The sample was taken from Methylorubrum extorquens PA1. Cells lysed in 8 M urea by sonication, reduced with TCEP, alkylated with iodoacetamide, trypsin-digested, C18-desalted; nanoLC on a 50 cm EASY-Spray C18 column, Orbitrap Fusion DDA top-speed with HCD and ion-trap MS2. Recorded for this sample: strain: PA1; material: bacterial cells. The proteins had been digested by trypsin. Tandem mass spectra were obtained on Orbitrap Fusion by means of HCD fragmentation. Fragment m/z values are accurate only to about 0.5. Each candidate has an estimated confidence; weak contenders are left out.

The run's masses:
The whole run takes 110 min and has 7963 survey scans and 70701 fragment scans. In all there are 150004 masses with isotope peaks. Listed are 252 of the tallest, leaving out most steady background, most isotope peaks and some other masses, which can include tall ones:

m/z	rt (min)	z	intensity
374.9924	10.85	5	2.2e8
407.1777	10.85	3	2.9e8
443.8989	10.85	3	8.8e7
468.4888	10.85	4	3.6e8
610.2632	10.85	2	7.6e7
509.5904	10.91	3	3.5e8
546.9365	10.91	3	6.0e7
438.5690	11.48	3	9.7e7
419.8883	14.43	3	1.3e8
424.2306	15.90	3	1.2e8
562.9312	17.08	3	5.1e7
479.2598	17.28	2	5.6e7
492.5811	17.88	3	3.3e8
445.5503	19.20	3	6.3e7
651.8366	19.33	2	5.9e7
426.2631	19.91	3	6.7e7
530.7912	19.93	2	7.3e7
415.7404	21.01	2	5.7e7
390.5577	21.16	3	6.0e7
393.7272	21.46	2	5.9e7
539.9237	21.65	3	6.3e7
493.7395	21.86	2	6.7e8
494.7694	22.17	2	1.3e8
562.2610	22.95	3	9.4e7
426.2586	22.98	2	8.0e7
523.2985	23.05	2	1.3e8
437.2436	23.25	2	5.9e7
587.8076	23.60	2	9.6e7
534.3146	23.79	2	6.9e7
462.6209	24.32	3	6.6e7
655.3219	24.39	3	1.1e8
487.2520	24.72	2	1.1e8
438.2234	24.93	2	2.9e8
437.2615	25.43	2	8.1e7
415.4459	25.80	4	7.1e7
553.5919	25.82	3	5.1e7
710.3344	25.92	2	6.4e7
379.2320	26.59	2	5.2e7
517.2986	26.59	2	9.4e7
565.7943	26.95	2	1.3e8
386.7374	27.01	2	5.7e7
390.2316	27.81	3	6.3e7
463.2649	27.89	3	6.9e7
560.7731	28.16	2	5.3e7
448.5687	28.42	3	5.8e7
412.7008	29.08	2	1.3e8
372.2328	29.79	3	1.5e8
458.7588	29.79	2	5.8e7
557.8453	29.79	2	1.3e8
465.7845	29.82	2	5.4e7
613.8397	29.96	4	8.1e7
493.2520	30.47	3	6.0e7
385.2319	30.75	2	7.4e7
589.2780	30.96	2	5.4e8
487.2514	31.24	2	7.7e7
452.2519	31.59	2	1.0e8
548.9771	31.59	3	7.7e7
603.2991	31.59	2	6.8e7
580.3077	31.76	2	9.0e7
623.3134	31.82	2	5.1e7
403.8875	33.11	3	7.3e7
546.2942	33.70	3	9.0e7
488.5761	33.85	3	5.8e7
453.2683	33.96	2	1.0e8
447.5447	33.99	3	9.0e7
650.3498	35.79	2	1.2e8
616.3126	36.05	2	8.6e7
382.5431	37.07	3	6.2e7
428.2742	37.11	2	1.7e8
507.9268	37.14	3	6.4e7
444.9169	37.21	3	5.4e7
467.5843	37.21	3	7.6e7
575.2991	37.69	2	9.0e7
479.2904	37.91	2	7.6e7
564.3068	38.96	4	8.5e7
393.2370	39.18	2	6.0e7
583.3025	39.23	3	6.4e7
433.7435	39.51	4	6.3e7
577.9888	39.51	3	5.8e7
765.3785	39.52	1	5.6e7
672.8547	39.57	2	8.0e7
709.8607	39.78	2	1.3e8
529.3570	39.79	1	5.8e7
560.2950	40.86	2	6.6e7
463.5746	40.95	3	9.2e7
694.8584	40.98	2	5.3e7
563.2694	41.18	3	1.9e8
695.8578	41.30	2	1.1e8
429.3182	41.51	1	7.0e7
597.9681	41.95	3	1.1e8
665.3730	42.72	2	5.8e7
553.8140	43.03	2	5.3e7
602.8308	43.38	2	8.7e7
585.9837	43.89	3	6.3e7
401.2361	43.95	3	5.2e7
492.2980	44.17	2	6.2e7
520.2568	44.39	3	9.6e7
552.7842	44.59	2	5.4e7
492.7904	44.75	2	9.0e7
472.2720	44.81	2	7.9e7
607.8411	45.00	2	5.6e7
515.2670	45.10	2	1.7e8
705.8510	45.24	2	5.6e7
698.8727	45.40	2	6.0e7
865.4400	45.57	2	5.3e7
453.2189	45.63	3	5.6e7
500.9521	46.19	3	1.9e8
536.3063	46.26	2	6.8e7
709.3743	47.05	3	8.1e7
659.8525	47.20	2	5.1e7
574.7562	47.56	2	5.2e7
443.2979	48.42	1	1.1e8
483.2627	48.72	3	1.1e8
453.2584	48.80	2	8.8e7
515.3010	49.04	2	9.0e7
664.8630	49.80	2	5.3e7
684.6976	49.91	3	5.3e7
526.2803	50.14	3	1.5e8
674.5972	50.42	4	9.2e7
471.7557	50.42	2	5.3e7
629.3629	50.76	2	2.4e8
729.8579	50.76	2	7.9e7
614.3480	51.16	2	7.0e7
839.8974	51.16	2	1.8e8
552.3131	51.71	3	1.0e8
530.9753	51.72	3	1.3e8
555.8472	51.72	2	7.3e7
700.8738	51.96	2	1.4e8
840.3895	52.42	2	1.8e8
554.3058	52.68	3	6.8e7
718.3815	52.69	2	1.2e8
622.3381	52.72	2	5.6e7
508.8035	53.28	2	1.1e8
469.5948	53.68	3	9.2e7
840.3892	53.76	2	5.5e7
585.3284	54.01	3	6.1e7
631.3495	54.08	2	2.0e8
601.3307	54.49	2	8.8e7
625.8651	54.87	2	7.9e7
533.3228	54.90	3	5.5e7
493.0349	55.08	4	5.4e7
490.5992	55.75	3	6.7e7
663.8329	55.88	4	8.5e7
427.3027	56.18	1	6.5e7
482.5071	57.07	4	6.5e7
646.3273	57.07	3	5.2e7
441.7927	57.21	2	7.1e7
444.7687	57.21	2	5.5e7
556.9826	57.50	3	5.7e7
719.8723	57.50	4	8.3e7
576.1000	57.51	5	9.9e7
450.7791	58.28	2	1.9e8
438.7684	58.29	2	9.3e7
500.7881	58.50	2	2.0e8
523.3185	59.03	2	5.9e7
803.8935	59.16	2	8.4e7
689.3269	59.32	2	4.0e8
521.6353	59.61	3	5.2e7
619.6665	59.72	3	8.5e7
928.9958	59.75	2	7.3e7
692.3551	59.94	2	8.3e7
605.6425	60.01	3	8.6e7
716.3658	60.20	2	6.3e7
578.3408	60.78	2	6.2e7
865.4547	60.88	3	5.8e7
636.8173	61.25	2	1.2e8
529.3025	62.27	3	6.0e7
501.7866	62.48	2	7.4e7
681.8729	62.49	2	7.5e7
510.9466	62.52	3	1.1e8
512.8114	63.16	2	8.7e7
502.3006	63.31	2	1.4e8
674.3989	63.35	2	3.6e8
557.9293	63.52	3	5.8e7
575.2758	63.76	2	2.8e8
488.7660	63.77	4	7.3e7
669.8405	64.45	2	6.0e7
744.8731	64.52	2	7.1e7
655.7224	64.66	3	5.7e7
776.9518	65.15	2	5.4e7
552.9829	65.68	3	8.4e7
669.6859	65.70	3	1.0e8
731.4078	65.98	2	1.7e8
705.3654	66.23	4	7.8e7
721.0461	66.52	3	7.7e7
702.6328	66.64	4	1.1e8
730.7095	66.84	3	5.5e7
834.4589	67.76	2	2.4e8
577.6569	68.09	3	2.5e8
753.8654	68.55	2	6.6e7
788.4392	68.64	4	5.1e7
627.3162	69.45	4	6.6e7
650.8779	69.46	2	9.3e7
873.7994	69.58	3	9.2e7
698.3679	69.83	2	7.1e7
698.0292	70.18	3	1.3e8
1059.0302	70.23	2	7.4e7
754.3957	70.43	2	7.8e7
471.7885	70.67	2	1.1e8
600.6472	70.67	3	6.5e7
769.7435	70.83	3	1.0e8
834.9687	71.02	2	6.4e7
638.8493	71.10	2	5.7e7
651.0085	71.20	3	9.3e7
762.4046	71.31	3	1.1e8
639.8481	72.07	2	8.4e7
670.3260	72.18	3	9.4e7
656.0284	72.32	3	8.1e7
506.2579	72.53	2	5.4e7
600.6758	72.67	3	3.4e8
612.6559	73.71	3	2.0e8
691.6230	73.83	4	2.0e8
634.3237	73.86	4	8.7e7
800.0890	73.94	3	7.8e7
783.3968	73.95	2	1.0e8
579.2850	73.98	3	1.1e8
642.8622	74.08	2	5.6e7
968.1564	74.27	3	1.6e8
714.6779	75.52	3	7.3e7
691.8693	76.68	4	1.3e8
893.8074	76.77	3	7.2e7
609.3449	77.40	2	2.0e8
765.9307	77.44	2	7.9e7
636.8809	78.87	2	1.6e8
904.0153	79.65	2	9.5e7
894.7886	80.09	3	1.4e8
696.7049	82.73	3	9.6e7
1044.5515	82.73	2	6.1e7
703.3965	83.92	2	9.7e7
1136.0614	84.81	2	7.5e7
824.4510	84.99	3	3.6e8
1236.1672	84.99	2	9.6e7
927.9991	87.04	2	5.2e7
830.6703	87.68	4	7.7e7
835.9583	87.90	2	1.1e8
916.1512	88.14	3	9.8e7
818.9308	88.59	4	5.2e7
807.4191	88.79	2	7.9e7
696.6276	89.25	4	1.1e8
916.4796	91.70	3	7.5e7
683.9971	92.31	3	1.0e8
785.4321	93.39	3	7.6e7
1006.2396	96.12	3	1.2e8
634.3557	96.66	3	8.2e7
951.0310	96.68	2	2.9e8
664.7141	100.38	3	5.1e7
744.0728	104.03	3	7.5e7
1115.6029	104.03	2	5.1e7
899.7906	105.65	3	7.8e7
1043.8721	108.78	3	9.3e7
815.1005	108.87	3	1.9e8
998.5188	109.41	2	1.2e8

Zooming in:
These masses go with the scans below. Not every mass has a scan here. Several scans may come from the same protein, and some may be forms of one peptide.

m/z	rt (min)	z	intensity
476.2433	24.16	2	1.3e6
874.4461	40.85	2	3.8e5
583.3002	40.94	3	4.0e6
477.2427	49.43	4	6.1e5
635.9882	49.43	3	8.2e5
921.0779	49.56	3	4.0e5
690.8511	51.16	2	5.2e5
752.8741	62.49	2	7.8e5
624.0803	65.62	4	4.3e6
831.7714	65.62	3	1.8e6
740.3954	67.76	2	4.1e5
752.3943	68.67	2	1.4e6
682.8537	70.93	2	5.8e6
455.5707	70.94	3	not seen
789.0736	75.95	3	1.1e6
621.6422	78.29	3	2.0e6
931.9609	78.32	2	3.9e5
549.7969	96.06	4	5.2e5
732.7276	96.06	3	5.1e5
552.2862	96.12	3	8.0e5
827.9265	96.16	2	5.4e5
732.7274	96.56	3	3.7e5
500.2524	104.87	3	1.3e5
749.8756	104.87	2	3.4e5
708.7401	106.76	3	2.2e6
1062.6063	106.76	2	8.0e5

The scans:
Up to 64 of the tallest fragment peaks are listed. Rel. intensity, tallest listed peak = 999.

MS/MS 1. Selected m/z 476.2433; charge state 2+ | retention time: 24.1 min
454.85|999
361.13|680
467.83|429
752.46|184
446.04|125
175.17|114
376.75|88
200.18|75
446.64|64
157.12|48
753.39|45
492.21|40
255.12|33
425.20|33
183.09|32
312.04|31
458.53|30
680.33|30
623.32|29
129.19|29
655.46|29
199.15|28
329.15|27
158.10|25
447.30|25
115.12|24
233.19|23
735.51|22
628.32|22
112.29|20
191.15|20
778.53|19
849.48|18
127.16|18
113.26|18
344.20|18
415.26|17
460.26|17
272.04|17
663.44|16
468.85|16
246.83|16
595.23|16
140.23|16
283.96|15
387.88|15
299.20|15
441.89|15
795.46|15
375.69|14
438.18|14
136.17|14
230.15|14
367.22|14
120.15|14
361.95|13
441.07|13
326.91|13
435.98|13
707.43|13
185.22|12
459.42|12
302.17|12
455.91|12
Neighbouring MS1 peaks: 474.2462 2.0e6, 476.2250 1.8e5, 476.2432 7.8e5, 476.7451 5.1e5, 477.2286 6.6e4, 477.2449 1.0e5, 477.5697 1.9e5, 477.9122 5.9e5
Peptide candidates:
1) [+43.0058]-RPYYGPR (85%)
Fragment matches: 157.12 = y(1)-H2O; 175.17 = y(1); 200.18 = b(1); 255.12 = y(2)-NH3; 329.15 = y(3); 376.75 = y(6)++; 492.21 = y(4); 623.32 = b(4); 655.46 = y(5); 680.33 = b(5); 752.46 = y(6); 753.39 = y(6) iso1

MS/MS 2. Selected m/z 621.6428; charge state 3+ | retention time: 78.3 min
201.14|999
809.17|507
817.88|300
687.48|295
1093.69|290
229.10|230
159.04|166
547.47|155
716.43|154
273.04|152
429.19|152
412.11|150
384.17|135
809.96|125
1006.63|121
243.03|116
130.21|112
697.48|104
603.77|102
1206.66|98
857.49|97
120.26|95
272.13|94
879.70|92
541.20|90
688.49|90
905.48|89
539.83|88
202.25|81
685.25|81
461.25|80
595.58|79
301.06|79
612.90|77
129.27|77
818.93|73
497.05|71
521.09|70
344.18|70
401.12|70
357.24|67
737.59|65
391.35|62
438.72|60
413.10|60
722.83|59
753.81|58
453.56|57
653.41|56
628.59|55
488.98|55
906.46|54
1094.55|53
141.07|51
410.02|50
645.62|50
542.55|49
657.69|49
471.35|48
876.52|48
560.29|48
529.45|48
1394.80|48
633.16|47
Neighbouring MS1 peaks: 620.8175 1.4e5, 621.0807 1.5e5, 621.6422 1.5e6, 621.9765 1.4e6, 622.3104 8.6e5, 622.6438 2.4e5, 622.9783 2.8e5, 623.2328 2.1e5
Peptide candidates:
1) DIQNWISTSMPEWKK (99%)
Fragment matches: 130.21 = y(1)-NH3; 159.04 = imm. W; 201.14 = a(2); 229.10 = b(2); 344.18 = y(5)++; 357.24 = b(3); 410.02 = y(6)++; 429.19 = b(7)++; 453.56 = y(7)++; 461.25 = y(3); 471.35 = b(4); 547.47 = y(9)++; 603.77 = y(10)++; 628.59 = b(11)-H2O++; 687.48 = y(5); 688.49 = y(5) iso1; 753.81 = y(12)++; 809.17 = y(13)-H2O++; 817.88 = y(13)++; 857.49 = b(7); 905.48 = y(7); 906.46 = y(7) iso1; 1006.63 = y(8); 1093.69 = y(9); 1094.55 = y(9) iso1; 1206.66 = y(10)

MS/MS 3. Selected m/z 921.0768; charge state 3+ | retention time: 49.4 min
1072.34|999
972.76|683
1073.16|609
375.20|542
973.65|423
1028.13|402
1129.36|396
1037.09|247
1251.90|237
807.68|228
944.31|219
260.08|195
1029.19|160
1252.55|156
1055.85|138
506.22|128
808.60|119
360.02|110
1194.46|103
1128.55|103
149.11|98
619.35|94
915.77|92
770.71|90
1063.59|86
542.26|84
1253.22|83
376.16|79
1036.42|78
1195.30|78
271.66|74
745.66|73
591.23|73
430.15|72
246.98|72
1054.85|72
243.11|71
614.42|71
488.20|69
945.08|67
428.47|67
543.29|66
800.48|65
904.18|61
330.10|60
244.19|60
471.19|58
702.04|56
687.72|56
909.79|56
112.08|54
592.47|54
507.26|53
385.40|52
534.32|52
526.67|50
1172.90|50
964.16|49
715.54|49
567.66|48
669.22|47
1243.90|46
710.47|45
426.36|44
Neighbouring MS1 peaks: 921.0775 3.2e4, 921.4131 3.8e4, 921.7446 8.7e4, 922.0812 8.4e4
Peptide candidates:
1) MQDMIAQGGTDGESAETGPDLDRGPGR (90%)
Fragment matches: 243.11 = b(2)-NH3; 260.08 = b(2); 271.66 = y(5)++; 375.20 = b(3); 376.16 = b(3) iso1; 488.20 = b(4)-H2O; 506.22 = b(4); 507.26 = b(4) iso1; 542.26 = y(5); 619.35 = b(5); 800.48 = b(7)-H2O; 807.68 = y(16)++; 944.31 = y(19)++; 972.76 = y(20)++; 1036.42 = y(21)++; 1072.34 = y(22)++; 1128.55 = y(23)++; 1194.46 = y(24)++; 1251.90 = y(25)++; 1252.55 = y(12)-NH3

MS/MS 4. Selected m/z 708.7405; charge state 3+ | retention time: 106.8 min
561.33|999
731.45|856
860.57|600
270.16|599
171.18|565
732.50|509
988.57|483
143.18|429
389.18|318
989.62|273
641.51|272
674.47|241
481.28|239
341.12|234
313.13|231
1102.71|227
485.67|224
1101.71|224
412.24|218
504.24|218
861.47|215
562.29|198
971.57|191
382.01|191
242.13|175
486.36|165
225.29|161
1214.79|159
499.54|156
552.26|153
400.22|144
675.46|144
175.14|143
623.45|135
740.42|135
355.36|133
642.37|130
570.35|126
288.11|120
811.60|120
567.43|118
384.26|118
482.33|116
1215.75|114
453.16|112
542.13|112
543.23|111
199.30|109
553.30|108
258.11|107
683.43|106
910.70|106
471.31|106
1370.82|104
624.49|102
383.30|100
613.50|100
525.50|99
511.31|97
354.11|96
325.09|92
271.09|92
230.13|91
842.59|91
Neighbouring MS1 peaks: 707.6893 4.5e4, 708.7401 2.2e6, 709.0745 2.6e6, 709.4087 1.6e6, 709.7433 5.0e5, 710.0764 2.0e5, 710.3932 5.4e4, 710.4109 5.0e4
Peptide candidates:
1) GIVAASAAIGVLLQEGIGDTIR (99%)
Fragment matches: 143.18 = a(2); 171.18 = b(2); 175.14 = y(1); 242.13 = a(3); 270.16 = b(3); 288.11 = y(2); 341.12 = b(4); 384.26 = a(5); 389.18 = y(3); 412.24 = b(5); 471.31 = a(6); 481.28 = b(6)-H2O; 486.36 = y(4)-H2O; 504.24 = y(4); 552.26 = b(7)-H2O; 561.33 = y(5); 562.29 = y(5) iso1; 570.35 = b(7); 623.45 = b(8)-H2O; 641.51 = b(8); 642.37 = b(8) iso1; 674.47 = y(6); 731.45 = y(7); 732.50 = y(7) iso1; 811.60 = b(10); 860.57 = y(8); 861.47 = y(8) iso1; 910.70 = b(11); 971.57 = y(9)-NH3; 988.57 = y(9); 989.62 = y(9) iso1; 1101.71 = y(10); 1214.79 = y(11); 1215.75 = y(11) iso1; 1370.82 = y(13)

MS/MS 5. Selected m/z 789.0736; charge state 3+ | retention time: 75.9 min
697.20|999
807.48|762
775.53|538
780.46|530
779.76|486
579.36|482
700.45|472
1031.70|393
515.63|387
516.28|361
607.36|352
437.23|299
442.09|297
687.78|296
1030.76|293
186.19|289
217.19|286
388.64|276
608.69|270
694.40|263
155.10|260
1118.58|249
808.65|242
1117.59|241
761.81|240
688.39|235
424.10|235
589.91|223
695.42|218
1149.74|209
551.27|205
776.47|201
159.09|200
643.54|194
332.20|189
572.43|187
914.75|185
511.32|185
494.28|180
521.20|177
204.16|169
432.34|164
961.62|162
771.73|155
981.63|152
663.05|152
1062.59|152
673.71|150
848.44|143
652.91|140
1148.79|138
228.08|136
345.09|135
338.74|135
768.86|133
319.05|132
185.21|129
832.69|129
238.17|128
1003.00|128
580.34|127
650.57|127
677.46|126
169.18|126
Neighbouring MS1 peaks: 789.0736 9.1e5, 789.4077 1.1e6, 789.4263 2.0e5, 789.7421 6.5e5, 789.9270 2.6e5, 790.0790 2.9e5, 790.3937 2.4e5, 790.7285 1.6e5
Peptide candidates:
1) HADIGISLPGTGESPSAPVFIDGK (99%)
Fragment matches: 186.19 = y(2)-H2O; 204.16 = y(2); 432.34 = y(4); 437.23 = b(4); 494.28 = b(5); 579.36 = y(5); 580.34 = y(5) iso1; 607.36 = b(6); 643.54 = y(13)-H2O++; 694.40 = b(7); 775.53 = y(7); 776.47 = y(7) iso1; 779.76 = y(16)++; 807.48 = b(8); 808.65 = b(8) iso1; 961.62 = b(10); 1062.59 = b(11); 1117.59 = y(11)

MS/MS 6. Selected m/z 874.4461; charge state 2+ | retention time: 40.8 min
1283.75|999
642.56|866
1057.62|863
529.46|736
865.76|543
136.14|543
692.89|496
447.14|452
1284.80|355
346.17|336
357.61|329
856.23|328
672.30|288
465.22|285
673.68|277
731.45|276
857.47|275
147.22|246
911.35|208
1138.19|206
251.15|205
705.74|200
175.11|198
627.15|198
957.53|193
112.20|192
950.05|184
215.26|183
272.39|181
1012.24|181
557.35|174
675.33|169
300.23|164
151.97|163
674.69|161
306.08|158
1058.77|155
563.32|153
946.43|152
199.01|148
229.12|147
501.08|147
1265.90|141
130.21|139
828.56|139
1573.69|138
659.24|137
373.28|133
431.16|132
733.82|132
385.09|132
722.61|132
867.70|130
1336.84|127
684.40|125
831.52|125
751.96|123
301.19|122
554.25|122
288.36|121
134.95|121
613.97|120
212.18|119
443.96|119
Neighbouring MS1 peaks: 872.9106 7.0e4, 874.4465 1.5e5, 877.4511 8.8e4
Peptide candidates:
1) YSLTPEPGGDRTVEVK (90%)
Fragment matches: 130.21 = y(1)-NH3; 147.22 = y(1); 251.15 = b(2); 346.17 = b(3)-H2O; 447.14 = b(4)-H2O; 465.22 = b(4); 529.46 = y(10)++; 557.35 = y(5)-H2O; 642.56 = y(12)++; 692.89 = y(13)++; 731.45 = y(6); 751.96 = b(14)++; 828.56 = y(7)-H2O; 865.76 = precursor-H2O++; 1057.62 = y(10); 1058.77 = y(10) iso1; 1283.75 = y(12); 1284.80 = y(12) iso1

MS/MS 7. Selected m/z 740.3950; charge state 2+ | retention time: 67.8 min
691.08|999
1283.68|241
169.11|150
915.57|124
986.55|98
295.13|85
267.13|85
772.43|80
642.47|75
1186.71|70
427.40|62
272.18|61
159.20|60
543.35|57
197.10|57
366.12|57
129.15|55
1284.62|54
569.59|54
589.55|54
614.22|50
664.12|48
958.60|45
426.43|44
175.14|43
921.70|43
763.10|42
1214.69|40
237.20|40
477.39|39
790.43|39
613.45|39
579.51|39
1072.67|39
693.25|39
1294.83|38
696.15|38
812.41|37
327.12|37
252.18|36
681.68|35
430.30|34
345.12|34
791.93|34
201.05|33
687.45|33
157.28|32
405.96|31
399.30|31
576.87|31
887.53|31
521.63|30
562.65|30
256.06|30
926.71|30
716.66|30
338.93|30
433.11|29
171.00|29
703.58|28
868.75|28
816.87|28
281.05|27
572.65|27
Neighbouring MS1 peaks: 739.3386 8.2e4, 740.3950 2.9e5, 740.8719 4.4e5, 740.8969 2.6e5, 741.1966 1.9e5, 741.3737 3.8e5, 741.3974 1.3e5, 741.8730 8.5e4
Peptide candidates:
1) VPPDLADQVAEGLR (99%)
Fragment matches: 169.11 = a(2); 175.14 = y(1); 197.10 = b(2); 345.12 = y(3); 642.47 = y(12)++; 691.08 = y(13)++; 772.43 = y(7); 887.53 = y(8); 958.60 = y(9); 1186.71 = y(11); 1283.68 = y(12); 1284.62 = y(12) iso1

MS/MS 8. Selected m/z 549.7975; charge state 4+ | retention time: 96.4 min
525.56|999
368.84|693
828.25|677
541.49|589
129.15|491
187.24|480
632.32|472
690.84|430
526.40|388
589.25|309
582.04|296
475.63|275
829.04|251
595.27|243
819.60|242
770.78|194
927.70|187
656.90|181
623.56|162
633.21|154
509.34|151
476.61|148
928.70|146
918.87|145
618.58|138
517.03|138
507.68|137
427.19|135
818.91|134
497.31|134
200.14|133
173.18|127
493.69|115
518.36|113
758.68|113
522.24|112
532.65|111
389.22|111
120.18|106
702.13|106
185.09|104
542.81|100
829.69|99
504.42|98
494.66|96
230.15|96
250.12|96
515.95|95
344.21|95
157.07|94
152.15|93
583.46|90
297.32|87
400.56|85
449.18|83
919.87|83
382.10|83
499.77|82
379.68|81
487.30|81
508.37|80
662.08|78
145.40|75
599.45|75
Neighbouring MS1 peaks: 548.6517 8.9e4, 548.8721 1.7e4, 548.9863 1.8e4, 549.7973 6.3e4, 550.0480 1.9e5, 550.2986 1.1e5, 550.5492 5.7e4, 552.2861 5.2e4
Peptide candidates:
1) GATLAKDFETIVVDYIERR (99%)
Fragment matches: 120.18 = imm. F; 129.15 = b(2); 230.15 = b(3); 368.84 = y(5)++; 525.56 = y(8)++; 582.04 = y(9)++; 595.27 = y(14)+++; 632.32 = y(10)++; 770.78 = y(12)++; 828.25 = y(13)++; 927.70 = y(15)++

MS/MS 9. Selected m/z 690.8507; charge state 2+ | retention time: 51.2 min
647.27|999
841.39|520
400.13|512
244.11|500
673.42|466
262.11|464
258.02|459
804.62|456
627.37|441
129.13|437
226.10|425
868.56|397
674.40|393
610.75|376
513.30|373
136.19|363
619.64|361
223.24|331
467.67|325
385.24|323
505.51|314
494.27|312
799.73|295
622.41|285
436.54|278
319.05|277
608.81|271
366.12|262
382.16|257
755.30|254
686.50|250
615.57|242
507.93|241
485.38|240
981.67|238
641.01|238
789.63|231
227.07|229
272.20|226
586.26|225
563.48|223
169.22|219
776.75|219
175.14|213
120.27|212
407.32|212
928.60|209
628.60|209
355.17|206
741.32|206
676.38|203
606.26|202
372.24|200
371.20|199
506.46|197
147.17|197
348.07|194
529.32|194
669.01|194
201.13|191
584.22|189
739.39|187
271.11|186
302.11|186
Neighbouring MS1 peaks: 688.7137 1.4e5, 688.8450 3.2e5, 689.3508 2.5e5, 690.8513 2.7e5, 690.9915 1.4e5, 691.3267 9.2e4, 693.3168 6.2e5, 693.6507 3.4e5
Peptide candidates:
1) AAQELLQTM[+15.9949]GFR (99%)
Fragment matches: 120.27 = imm. F; 175.14 = y(1); 271.11 = b(3); 372.24 = a(4); 382.16 = b(4)-H2O; 400.13 = b(4); 485.38 = a(5); 513.30 = b(5); 627.37 = y(5); 755.30 = y(6); 868.56 = y(7); 981.67 = y(8)

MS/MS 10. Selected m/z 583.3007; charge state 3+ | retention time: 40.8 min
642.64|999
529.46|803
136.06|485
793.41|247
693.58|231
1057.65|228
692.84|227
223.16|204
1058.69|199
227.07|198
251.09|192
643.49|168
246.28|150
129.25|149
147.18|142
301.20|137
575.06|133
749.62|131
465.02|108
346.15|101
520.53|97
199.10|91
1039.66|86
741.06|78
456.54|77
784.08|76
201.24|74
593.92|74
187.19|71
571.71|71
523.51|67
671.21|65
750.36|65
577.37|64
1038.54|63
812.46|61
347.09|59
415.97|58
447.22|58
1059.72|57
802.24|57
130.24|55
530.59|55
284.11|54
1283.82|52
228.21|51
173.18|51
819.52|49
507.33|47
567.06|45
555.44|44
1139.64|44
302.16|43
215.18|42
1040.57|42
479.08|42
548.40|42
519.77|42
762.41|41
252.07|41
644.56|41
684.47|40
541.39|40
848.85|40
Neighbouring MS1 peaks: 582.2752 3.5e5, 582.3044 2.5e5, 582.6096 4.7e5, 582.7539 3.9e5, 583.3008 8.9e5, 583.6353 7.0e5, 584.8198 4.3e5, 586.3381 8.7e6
The same neutral mass as scan 6, at another charge and at about the same time. The peaks in common include scan 6's b(2), b(4), y(1), y(10), y(10)++, y(12), y(12)++ and y(13)++.
Peptide candidates:
1) YSLTPEPGGDRTVEVK (99%)
Fragment matches: 129.25 = y(1)-H2O; 136.06 = imm. Y; 147.18 = y(1); 223.16 = a(2); 246.28 = y(2); 251.09 = b(2); 346.15 = b(3)-H2O or b(6)++; 447.22 = b(4)-H2O; 465.02 = b(4); 520.53 = y(10)-H2O++; 529.46 = y(10)++; 593.92 = y(11)++; 642.64 = y(12)++; 692.84 = y(13)++; 749.62 = y(14)++; 793.41 = y(15)++; 1039.66 = y(10)-H2O; 1057.65 = y(10); 1283.82 = y(12)

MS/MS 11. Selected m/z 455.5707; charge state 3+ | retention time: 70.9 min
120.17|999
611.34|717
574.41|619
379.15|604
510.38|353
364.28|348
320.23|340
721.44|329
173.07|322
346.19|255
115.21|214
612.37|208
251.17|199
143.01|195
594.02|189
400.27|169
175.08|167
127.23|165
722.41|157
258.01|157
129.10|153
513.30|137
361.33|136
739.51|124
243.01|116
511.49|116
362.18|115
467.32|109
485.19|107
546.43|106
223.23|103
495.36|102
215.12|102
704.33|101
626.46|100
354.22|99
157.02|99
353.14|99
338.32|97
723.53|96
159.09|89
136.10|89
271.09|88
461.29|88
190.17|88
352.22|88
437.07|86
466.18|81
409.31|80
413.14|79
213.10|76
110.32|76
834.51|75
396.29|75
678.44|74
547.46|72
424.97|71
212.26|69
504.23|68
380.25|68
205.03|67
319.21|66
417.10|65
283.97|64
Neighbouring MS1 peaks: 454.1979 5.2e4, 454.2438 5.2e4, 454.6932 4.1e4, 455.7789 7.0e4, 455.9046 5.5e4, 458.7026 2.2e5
Relative to scan 9, this peptide measures about 16.00 Da lighter. The peaks in common include that scan's b(3), b(4), b(5) and y(1). Shifted by that mass: scan 9's y(5) to 611.34, y(6) to 739.51.
Peptide candidates:
1) AAQELLQTMGFR (99%)
Fragment matches: 115.21 = a(2); 120.17 = imm. F; 143.01 = b(2); 175.08 = y(1); 190.17 = y(3)++; 271.09 = b(3); 361.33 = y(3)-H2O or y(6)-H2O++; 379.15 = y(3); 380.25 = y(3) iso1; 400.27 = b(4); 495.36 = b(5)-H2O; 510.38 = y(4); 511.49 = y(4) iso1; 513.30 = b(5); 611.34 = y(5); 612.37 = y(5) iso1; 626.46 = b(6); 739.51 = y(6); 834.51 = y(7)-H2O

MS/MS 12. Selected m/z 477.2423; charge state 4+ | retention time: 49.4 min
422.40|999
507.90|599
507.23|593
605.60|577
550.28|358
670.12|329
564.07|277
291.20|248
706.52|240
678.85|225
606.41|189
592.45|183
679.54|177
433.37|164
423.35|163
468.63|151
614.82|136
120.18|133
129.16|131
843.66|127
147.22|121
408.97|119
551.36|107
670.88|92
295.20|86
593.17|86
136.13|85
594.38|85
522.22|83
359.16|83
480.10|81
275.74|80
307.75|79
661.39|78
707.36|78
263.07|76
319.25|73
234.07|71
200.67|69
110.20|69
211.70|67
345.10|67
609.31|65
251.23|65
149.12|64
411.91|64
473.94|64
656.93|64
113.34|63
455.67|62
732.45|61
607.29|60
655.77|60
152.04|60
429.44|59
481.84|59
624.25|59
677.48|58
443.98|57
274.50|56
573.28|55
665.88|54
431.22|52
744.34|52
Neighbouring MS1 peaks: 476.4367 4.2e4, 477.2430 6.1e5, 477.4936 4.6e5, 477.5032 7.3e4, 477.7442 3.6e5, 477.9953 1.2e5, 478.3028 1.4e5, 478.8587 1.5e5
Peptide candidates:
1) RSDYAIHLGLTEAGMGSK (98%)
Fragment matches: 110.20 = imm. H; 129.16 = a(1) or y(1)-H2O; 136.13 = imm. Y; 147.22 = y(1); 275.74 = y(6)++; 291.20 = y(3); 359.16 = b(3); 422.40 = y(4); 423.35 = y(4) iso1; 507.23 = b(9)++; 522.22 = b(4); 550.28 = y(6); 551.36 = y(6) iso1; 564.07 = b(10)++; 605.60 = b(11)-H2O++; 614.82 = b(11)++; 661.39 = y(7)-H2O; 670.12 = b(12)-H2O++; 678.85 = b(12)++; 679.54 = y(7); 706.52 = b(6); 707.36 = b(6) iso1; 843.66 = b(7)

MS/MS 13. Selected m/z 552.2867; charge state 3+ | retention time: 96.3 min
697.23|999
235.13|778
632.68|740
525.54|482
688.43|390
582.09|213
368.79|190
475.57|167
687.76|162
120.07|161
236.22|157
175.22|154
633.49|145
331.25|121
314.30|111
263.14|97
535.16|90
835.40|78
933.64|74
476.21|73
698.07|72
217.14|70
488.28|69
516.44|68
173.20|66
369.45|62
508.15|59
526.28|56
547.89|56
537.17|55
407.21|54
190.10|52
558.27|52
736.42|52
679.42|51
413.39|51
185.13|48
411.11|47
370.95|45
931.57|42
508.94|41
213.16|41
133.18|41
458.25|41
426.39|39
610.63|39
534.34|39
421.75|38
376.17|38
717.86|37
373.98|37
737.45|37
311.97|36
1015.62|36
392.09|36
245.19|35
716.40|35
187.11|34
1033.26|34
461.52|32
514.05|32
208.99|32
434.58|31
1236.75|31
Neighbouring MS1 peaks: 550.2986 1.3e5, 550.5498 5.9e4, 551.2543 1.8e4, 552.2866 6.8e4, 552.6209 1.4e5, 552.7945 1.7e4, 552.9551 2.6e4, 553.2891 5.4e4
Relative to scan 8, the neutral mass is about 541.32 Da lighter. Recurring here: that scan's y(5)++, y(8)++, y(9)++ and y(10)++.
Peptide candidates:
1) DFETIVVDYIERR (99%)
Fragment matches: 120.07 = imm. F; 175.22 = y(1); 235.13 = a(2); 245.19 = b(2)-H2O; 263.14 = b(2); 314.30 = y(2)-NH3; 331.25 = y(2); 368.79 = y(5)++; 392.09 = b(3); 426.39 = y(6)++; 475.57 = y(7)++; 525.54 = y(8)++; 582.09 = y(9)++; 632.68 = y(10)++; 687.76 = y(11)-H2O++; 697.23 = y(11)++; 736.42 = y(5)

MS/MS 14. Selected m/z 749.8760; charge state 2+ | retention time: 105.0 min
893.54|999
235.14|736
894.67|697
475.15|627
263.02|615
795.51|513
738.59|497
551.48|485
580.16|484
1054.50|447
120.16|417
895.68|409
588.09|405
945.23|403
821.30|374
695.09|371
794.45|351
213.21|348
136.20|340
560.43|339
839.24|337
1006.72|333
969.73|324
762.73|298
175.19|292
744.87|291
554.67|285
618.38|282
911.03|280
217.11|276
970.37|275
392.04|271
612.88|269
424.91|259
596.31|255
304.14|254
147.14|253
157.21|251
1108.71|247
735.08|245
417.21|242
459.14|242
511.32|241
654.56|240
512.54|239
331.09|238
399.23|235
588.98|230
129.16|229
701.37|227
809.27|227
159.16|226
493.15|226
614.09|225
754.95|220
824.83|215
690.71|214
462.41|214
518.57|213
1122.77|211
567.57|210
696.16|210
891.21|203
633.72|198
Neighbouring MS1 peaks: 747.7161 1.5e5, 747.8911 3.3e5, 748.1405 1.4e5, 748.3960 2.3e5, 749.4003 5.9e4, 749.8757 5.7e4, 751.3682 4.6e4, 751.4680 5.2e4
Against scan 13, the neutral mass is about 156.10 Da lighter. The peaks in common include scan 13's b(2), b(3) and y(1). Moved by the same mass, divided by the ion's charge: that scan's y(5) to 580.16 (y(4) here), y(10)++ to 554.67 (y(9)++ here).
Peptide candidates:
1) DFETIVVDYIER (99%)
Fragment matches: 120.16 = imm. F; 136.20 = imm. Y; 157.21 = y(1)-H2O; 175.19 = y(1); 235.14 = a(2); 263.02 = b(2); 304.14 = y(2); 392.04 = b(3); 399.23 = y(3)-H2O; 417.21 = y(3); 475.15 = b(4)-H2O; 493.15 = b(4); 554.67 = y(9)++; 580.16 = y(4); 695.09 = y(5); 696.16 = y(5) iso1; 794.45 = y(6); 893.54 = y(7); 894.67 = y(7) iso1; 1006.72 = y(8)

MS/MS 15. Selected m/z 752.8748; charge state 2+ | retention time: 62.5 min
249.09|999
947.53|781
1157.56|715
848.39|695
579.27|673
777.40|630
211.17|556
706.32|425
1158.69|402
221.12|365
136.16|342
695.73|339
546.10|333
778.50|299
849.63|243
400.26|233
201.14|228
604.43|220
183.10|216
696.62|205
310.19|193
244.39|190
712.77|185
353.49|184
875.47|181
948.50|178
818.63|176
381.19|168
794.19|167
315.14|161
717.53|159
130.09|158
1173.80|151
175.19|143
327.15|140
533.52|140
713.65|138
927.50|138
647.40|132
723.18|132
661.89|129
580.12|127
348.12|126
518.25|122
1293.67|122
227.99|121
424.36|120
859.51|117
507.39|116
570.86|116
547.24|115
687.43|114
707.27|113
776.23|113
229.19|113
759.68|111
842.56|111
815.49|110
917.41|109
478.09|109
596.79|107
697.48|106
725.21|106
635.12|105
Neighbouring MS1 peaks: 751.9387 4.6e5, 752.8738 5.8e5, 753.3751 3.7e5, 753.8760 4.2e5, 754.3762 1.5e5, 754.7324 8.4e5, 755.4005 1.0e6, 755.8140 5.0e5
Peptide candidates:
1) TFVPLVAAC[+57.0215]PGC[+57.0215]GR (99%)
Fragment matches: 175.19 = y(1); 221.12 = a(2); 249.09 = b(2); 348.12 = b(3); 546.10 = y(5); 547.24 = y(5) iso1; 579.27 = y(11)++; 706.32 = y(6); 707.27 = y(6) iso1; 777.40 = y(7); 778.50 = y(7) iso1; 848.39 = y(8); 947.53 = y(9); 948.50 = y(9) iso1; 1157.56 = y(11); 1158.69 = y(11) iso1

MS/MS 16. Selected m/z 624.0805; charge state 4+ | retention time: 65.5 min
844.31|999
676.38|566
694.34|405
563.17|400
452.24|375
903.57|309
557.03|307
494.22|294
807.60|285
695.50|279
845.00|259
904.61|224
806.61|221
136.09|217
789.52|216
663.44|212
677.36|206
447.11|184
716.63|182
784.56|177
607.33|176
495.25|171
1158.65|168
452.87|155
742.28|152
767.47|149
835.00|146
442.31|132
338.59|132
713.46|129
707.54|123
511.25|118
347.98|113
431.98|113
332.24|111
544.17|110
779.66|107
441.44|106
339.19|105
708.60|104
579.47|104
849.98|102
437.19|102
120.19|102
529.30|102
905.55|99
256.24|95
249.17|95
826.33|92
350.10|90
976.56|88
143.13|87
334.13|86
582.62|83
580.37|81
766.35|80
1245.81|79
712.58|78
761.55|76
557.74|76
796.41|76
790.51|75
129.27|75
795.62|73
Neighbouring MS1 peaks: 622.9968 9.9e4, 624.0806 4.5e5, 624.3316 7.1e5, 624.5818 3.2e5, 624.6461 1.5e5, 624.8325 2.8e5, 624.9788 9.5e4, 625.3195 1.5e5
Relative to scan 5, the neutral mass is about 128.09 Da heavier. Shared peaks include that scan's b(4), b(5), b(6) and b(7). Moved by the same mass: scan 5's y(2) to 332.24 (y(3) here), y(7) to 903.57 (y(8) here), y(11) to 1245.81 (y(12) here).
Peptide candidates:
1) HADIGISLPGTGESPSAPVFIDGKK (99%)
Fragment matches: 120.19 = imm. F; 332.24 = y(3); 347.98 = b(7)++; 437.19 = b(4); 452.24 = y(8)++; 494.22 = b(5); 563.17 = y(17)+++; 607.33 = b(6); 676.38 = b(7)-H2O; 677.36 = b(7)-H2O iso1; 694.34 = b(7); 707.54 = y(6) or y(14)-H2O++; 716.63 = y(14)++; 789.52 = b(8)-H2O or y(7)-NH3; 795.62 = y(16)++; 806.61 = y(7); 844.31 = b(18)++ or y(17)++; 903.57 = y(8); 904.61 = y(8) iso1; 1158.65 = y(11); 1245.81 = y(12)

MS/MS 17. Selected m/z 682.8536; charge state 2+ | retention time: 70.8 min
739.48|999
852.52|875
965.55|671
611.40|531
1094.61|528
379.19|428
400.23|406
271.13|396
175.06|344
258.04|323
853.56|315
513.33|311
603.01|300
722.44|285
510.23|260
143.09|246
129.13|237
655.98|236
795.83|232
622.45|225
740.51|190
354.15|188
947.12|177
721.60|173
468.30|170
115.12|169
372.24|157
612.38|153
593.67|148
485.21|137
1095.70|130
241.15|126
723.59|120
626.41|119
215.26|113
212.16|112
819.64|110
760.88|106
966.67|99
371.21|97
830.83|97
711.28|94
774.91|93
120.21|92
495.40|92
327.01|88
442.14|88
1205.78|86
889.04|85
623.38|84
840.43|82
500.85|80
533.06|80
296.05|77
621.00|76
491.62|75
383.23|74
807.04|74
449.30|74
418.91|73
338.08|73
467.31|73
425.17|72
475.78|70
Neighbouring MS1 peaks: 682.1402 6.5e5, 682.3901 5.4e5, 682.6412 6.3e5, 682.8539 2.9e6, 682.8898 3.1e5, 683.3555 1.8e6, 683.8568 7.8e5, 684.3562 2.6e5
The same neutral mass as scan 11, in a different charge state and at about the same time. Recurring here: that scan's b(4), b(5), b(6), y(1), y(3), y(4), y(5) and y(6).
Peptide candidates:
1) AAQELLQTMGFR (99%)
Fragment matches: 115.12 = a(2); 120.21 = imm. F; 143.09 = b(2); 175.06 = y(1); 271.13 = b(3); 372.24 = a(4); 379.19 = y(3); 383.23 = b(4)-NH3; 400.23 = b(4); 485.21 = a(5); 495.40 = b(5)-H2O; 510.23 = y(4); 513.33 = b(5); 603.01 = y(10)-H2O++; 611.40 = y(5); 612.38 = y(5) iso1; 626.41 = b(6); 739.48 = y(6); 740.51 = y(6) iso1; 852.52 = y(7); 853.56 = y(7) iso1; 965.55 = y(8); 966.67 = y(8) iso1; 1094.61 = y(9); 1095.70 = y(9) iso1

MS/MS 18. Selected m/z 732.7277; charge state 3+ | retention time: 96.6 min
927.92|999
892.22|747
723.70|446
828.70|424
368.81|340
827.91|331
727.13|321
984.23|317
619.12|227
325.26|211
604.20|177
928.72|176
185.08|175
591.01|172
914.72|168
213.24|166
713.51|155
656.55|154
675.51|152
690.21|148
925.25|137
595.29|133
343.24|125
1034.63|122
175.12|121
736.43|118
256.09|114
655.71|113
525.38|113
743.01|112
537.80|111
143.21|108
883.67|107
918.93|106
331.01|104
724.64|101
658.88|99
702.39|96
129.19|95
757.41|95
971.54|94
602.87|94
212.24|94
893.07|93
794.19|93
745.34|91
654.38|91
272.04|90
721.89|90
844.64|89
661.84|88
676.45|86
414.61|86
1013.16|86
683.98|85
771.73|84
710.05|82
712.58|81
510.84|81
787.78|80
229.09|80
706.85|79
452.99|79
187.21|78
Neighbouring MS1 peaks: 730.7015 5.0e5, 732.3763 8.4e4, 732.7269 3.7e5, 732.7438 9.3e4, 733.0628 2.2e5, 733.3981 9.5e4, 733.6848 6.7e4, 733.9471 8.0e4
The same neutral mass as scan 8, at another charge and at about the same time. Shared peaks include that scan's b(2), y(5)++, y(13)++, y(14)+++ and y(15)++.
Peptide candidates:
1) GATLAKDFETIVVDYIERR (99%)
Fragment matches: 129.19 = b(2); 175.12 = y(1); 272.04 = b(6)++; 325.26 = b(4)-H2O; 343.24 = b(4); 368.81 = y(5)++; 525.38 = b(6)-NH3 or y(8)++; 595.29 = y(14)+++; 656.55 = y(16)+++; 727.13 = precursor-H2O+++; 736.43 = y(5); 827.91 = y(13)++; 892.22 = y(14)++; 927.92 = y(15)++; 984.23 = y(16)++; 1034.63 = b(10) or y(17)++

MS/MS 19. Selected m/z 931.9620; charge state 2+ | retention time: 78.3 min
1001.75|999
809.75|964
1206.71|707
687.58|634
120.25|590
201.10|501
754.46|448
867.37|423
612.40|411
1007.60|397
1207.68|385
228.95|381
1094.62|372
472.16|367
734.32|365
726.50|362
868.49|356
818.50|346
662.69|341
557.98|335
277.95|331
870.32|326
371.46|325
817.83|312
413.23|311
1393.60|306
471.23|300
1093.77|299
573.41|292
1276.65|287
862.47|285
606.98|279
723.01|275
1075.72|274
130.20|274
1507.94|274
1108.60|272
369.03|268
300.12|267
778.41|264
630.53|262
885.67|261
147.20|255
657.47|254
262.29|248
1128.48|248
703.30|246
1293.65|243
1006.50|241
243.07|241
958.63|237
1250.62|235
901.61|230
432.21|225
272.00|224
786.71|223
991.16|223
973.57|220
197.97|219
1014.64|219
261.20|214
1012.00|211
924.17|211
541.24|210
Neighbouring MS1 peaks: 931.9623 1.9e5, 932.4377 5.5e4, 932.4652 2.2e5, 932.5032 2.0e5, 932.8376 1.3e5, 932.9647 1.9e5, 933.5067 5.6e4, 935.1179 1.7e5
The same neutral mass as scan 2, in a different charge state and at about the same time. Recurring here: that scan's b(2), b(4), y(5), y(8), y(9), y(10) and y(13)++.
Peptide candidates:
1) DIQNWISTSMPEWKK (99%)
Fragment matches: 130.20 = y(1)-NH3; 147.20 = y(1); 201.10 = a(2); 228.95 = b(2); 471.23 = b(4); 573.41 = y(4)-NH3; 657.47 = b(5); 687.58 = y(5); 817.83 = y(13)++; 818.50 = y(6); 958.63 = b(8); 1006.50 = y(8); 1093.77 = y(9); 1206.71 = y(10); 1207.68 = y(10) iso1

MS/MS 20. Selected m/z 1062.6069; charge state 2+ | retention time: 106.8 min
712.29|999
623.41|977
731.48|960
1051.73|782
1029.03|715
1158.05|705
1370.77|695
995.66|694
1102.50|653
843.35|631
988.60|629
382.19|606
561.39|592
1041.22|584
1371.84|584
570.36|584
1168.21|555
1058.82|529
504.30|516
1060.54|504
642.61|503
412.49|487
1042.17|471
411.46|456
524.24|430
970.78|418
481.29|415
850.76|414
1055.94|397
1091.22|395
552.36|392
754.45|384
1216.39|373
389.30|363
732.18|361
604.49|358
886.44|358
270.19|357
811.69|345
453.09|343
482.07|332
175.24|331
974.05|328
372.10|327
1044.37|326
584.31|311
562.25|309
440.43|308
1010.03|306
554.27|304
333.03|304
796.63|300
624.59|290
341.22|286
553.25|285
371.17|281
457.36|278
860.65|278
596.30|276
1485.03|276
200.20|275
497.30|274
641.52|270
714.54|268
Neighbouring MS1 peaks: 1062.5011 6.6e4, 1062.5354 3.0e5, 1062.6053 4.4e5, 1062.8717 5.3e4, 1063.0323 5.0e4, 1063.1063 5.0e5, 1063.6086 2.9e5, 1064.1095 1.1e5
The same neutral mass as scan 4, in a different charge state and at about the same time. Shared peaks include scan 4's y(1), y(3), y(4), y(5), y(7), y(8), y(9) and y(13).
Peptide candidates:
1) GIVAASAAIGVLLQEGIGDTIR (99%)
Fragment matches: 175.24 = y(1); 270.19 = b(3); 341.22 = b(4); 371.17 = y(3)-H2O; 389.30 = y(3); 481.29 = b(6)-H2O; 504.30 = y(4); 552.36 = b(7)-H2O; 561.39 = y(5); 570.36 = b(7); 623.41 = b(8)-H2O; 624.59 = b(8)-H2O iso1; 641.52 = b(8); 714.54 = y(7)-NH3; 731.48 = y(7); 754.45 = b(9); 860.65 = y(8); 988.60 = y(9); 1370.77 = y(13); 1371.84 = y(13) iso1

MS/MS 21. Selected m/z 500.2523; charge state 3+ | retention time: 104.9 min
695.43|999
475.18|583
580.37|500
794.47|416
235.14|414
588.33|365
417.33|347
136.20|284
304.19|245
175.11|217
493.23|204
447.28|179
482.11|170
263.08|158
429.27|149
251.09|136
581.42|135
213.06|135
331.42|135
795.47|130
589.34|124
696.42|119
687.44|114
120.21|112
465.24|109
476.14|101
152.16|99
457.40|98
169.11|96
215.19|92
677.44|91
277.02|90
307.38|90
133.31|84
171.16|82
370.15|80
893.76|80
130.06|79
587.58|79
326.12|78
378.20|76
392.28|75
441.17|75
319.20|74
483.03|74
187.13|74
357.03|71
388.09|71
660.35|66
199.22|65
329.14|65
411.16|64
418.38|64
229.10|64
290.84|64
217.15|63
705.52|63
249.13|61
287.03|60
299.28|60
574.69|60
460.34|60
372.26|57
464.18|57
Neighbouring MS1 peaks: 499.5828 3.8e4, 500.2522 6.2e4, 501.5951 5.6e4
The same neutral mass as scan 14, in a different charge state and at about the same time. Recurring here: scan 14's b(3), b(4), y(1), y(2), y(3), y(4), y(5) and y(6).
Peptide candidates:
1) DFETIVVDYIER (99%)
Fragment matches: 120.21 = imm. F; 136.20 = imm. Y; 175.11 = y(1); 235.14 = a(2); 263.08 = b(2); 290.84 = y(4)++; 304.19 = y(2); 392.28 = b(3); 417.33 = y(3); 418.38 = y(3) iso1; 447.28 = y(7)++; 460.34 = b(8)++; 465.24 = a(4); 475.18 = b(4)-H2O; 476.14 = b(4)-H2O iso1; 493.23 = b(4); 580.37 = y(4); 581.42 = y(4) iso1; 588.33 = b(5)-H2O; 589.34 = b(5)-H2O iso1; 677.44 = y(5)-H2O or a(6); 695.43 = y(5); 696.42 = y(5) iso1; 705.52 = b(6); 794.47 = y(6); 795.47 = y(6) iso1

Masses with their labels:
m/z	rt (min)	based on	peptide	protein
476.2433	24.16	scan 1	[+43.0058]-RPYYGPR	Uncharacterized protein (A0AAX3W8S4)
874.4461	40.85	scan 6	YSLTPEPGGDRTVEVK	ispG
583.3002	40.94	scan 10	YSLTPEPGGDRTVEVK	ispG
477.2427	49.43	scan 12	RSDYAIHLGLTEAGMGSK	ispG
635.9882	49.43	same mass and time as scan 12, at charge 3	RSDYAIHLGLTEAGMGSK	ispG
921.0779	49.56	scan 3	MQDMIAQGGTDGESAETGPDLDRGPGR	YlxR domain-containing protein (A0A2N9AQR4)
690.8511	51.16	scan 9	AAQELLQTM[+15.9949]GFR	ispG
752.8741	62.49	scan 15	TFVPLVAAC[+57.0215]PGC[+57.0215]GR	ispG
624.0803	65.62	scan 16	HADIGISLPGTGESPSAPVFIDGKK	ispG
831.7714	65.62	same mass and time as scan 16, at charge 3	HADIGISLPGTGESPSAPVFIDGKK	ispG
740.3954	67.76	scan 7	VPPDLADQVAEGLR	YlxR domain-containing protein (A0A2N9AQR4)
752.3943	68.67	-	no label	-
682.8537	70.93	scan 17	AAQELLQTMGFR	ispG
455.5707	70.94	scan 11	AAQELLQTMGFR	ispG
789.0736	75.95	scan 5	HADIGISLPGTGESPSAPVFIDGK	ispG
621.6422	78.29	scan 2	DIQNWISTSMPEWKK	ispG
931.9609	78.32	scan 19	DIQNWISTSMPEWKK	ispG
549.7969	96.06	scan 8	GATLAKDFETIVVDYIERR	ispG
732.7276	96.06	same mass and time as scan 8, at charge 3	GATLAKDFETIVVDYIERR	ispG
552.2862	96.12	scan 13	DFETIVVDYIERR	ispG
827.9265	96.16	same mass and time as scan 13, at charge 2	DFETIVVDYIERR	ispG
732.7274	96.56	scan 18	GATLAKDFETIVVDYIERR	ispG
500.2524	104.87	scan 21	DFETIVVDYIER	ispG
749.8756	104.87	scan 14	DFETIVVDYIER	ispG
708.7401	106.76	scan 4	GIVAASAAIGVLLQEGIGDTIR	ispG
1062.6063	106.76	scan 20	GIVAASAAIGVLLQEGIGDTIR	ispG

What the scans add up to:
- Scans 2, 4, 5, 6, 8, 9, 10, 11, 12, 13, 14, 15, 16, 17, 18, 19, 20 and 21: 11 peptides of 4-hydroxy-3-methylbut-2-en-1-yl diphosphate synthase (flavodoxin) (ispG, A0A2N9AUL0, Methylorubrum extorquens). These scans cover residues 252-333, 345-359, 384-408 and 414-432 of its 442 residues.
- Scans 3 and 7: 2 peptides of YlxR domain-containing protein (TK0001_3102, A0A2N9AQR4, Methylorubrum extorquens). These scans cover residues 1-27 and 100-113 of its 250 residues.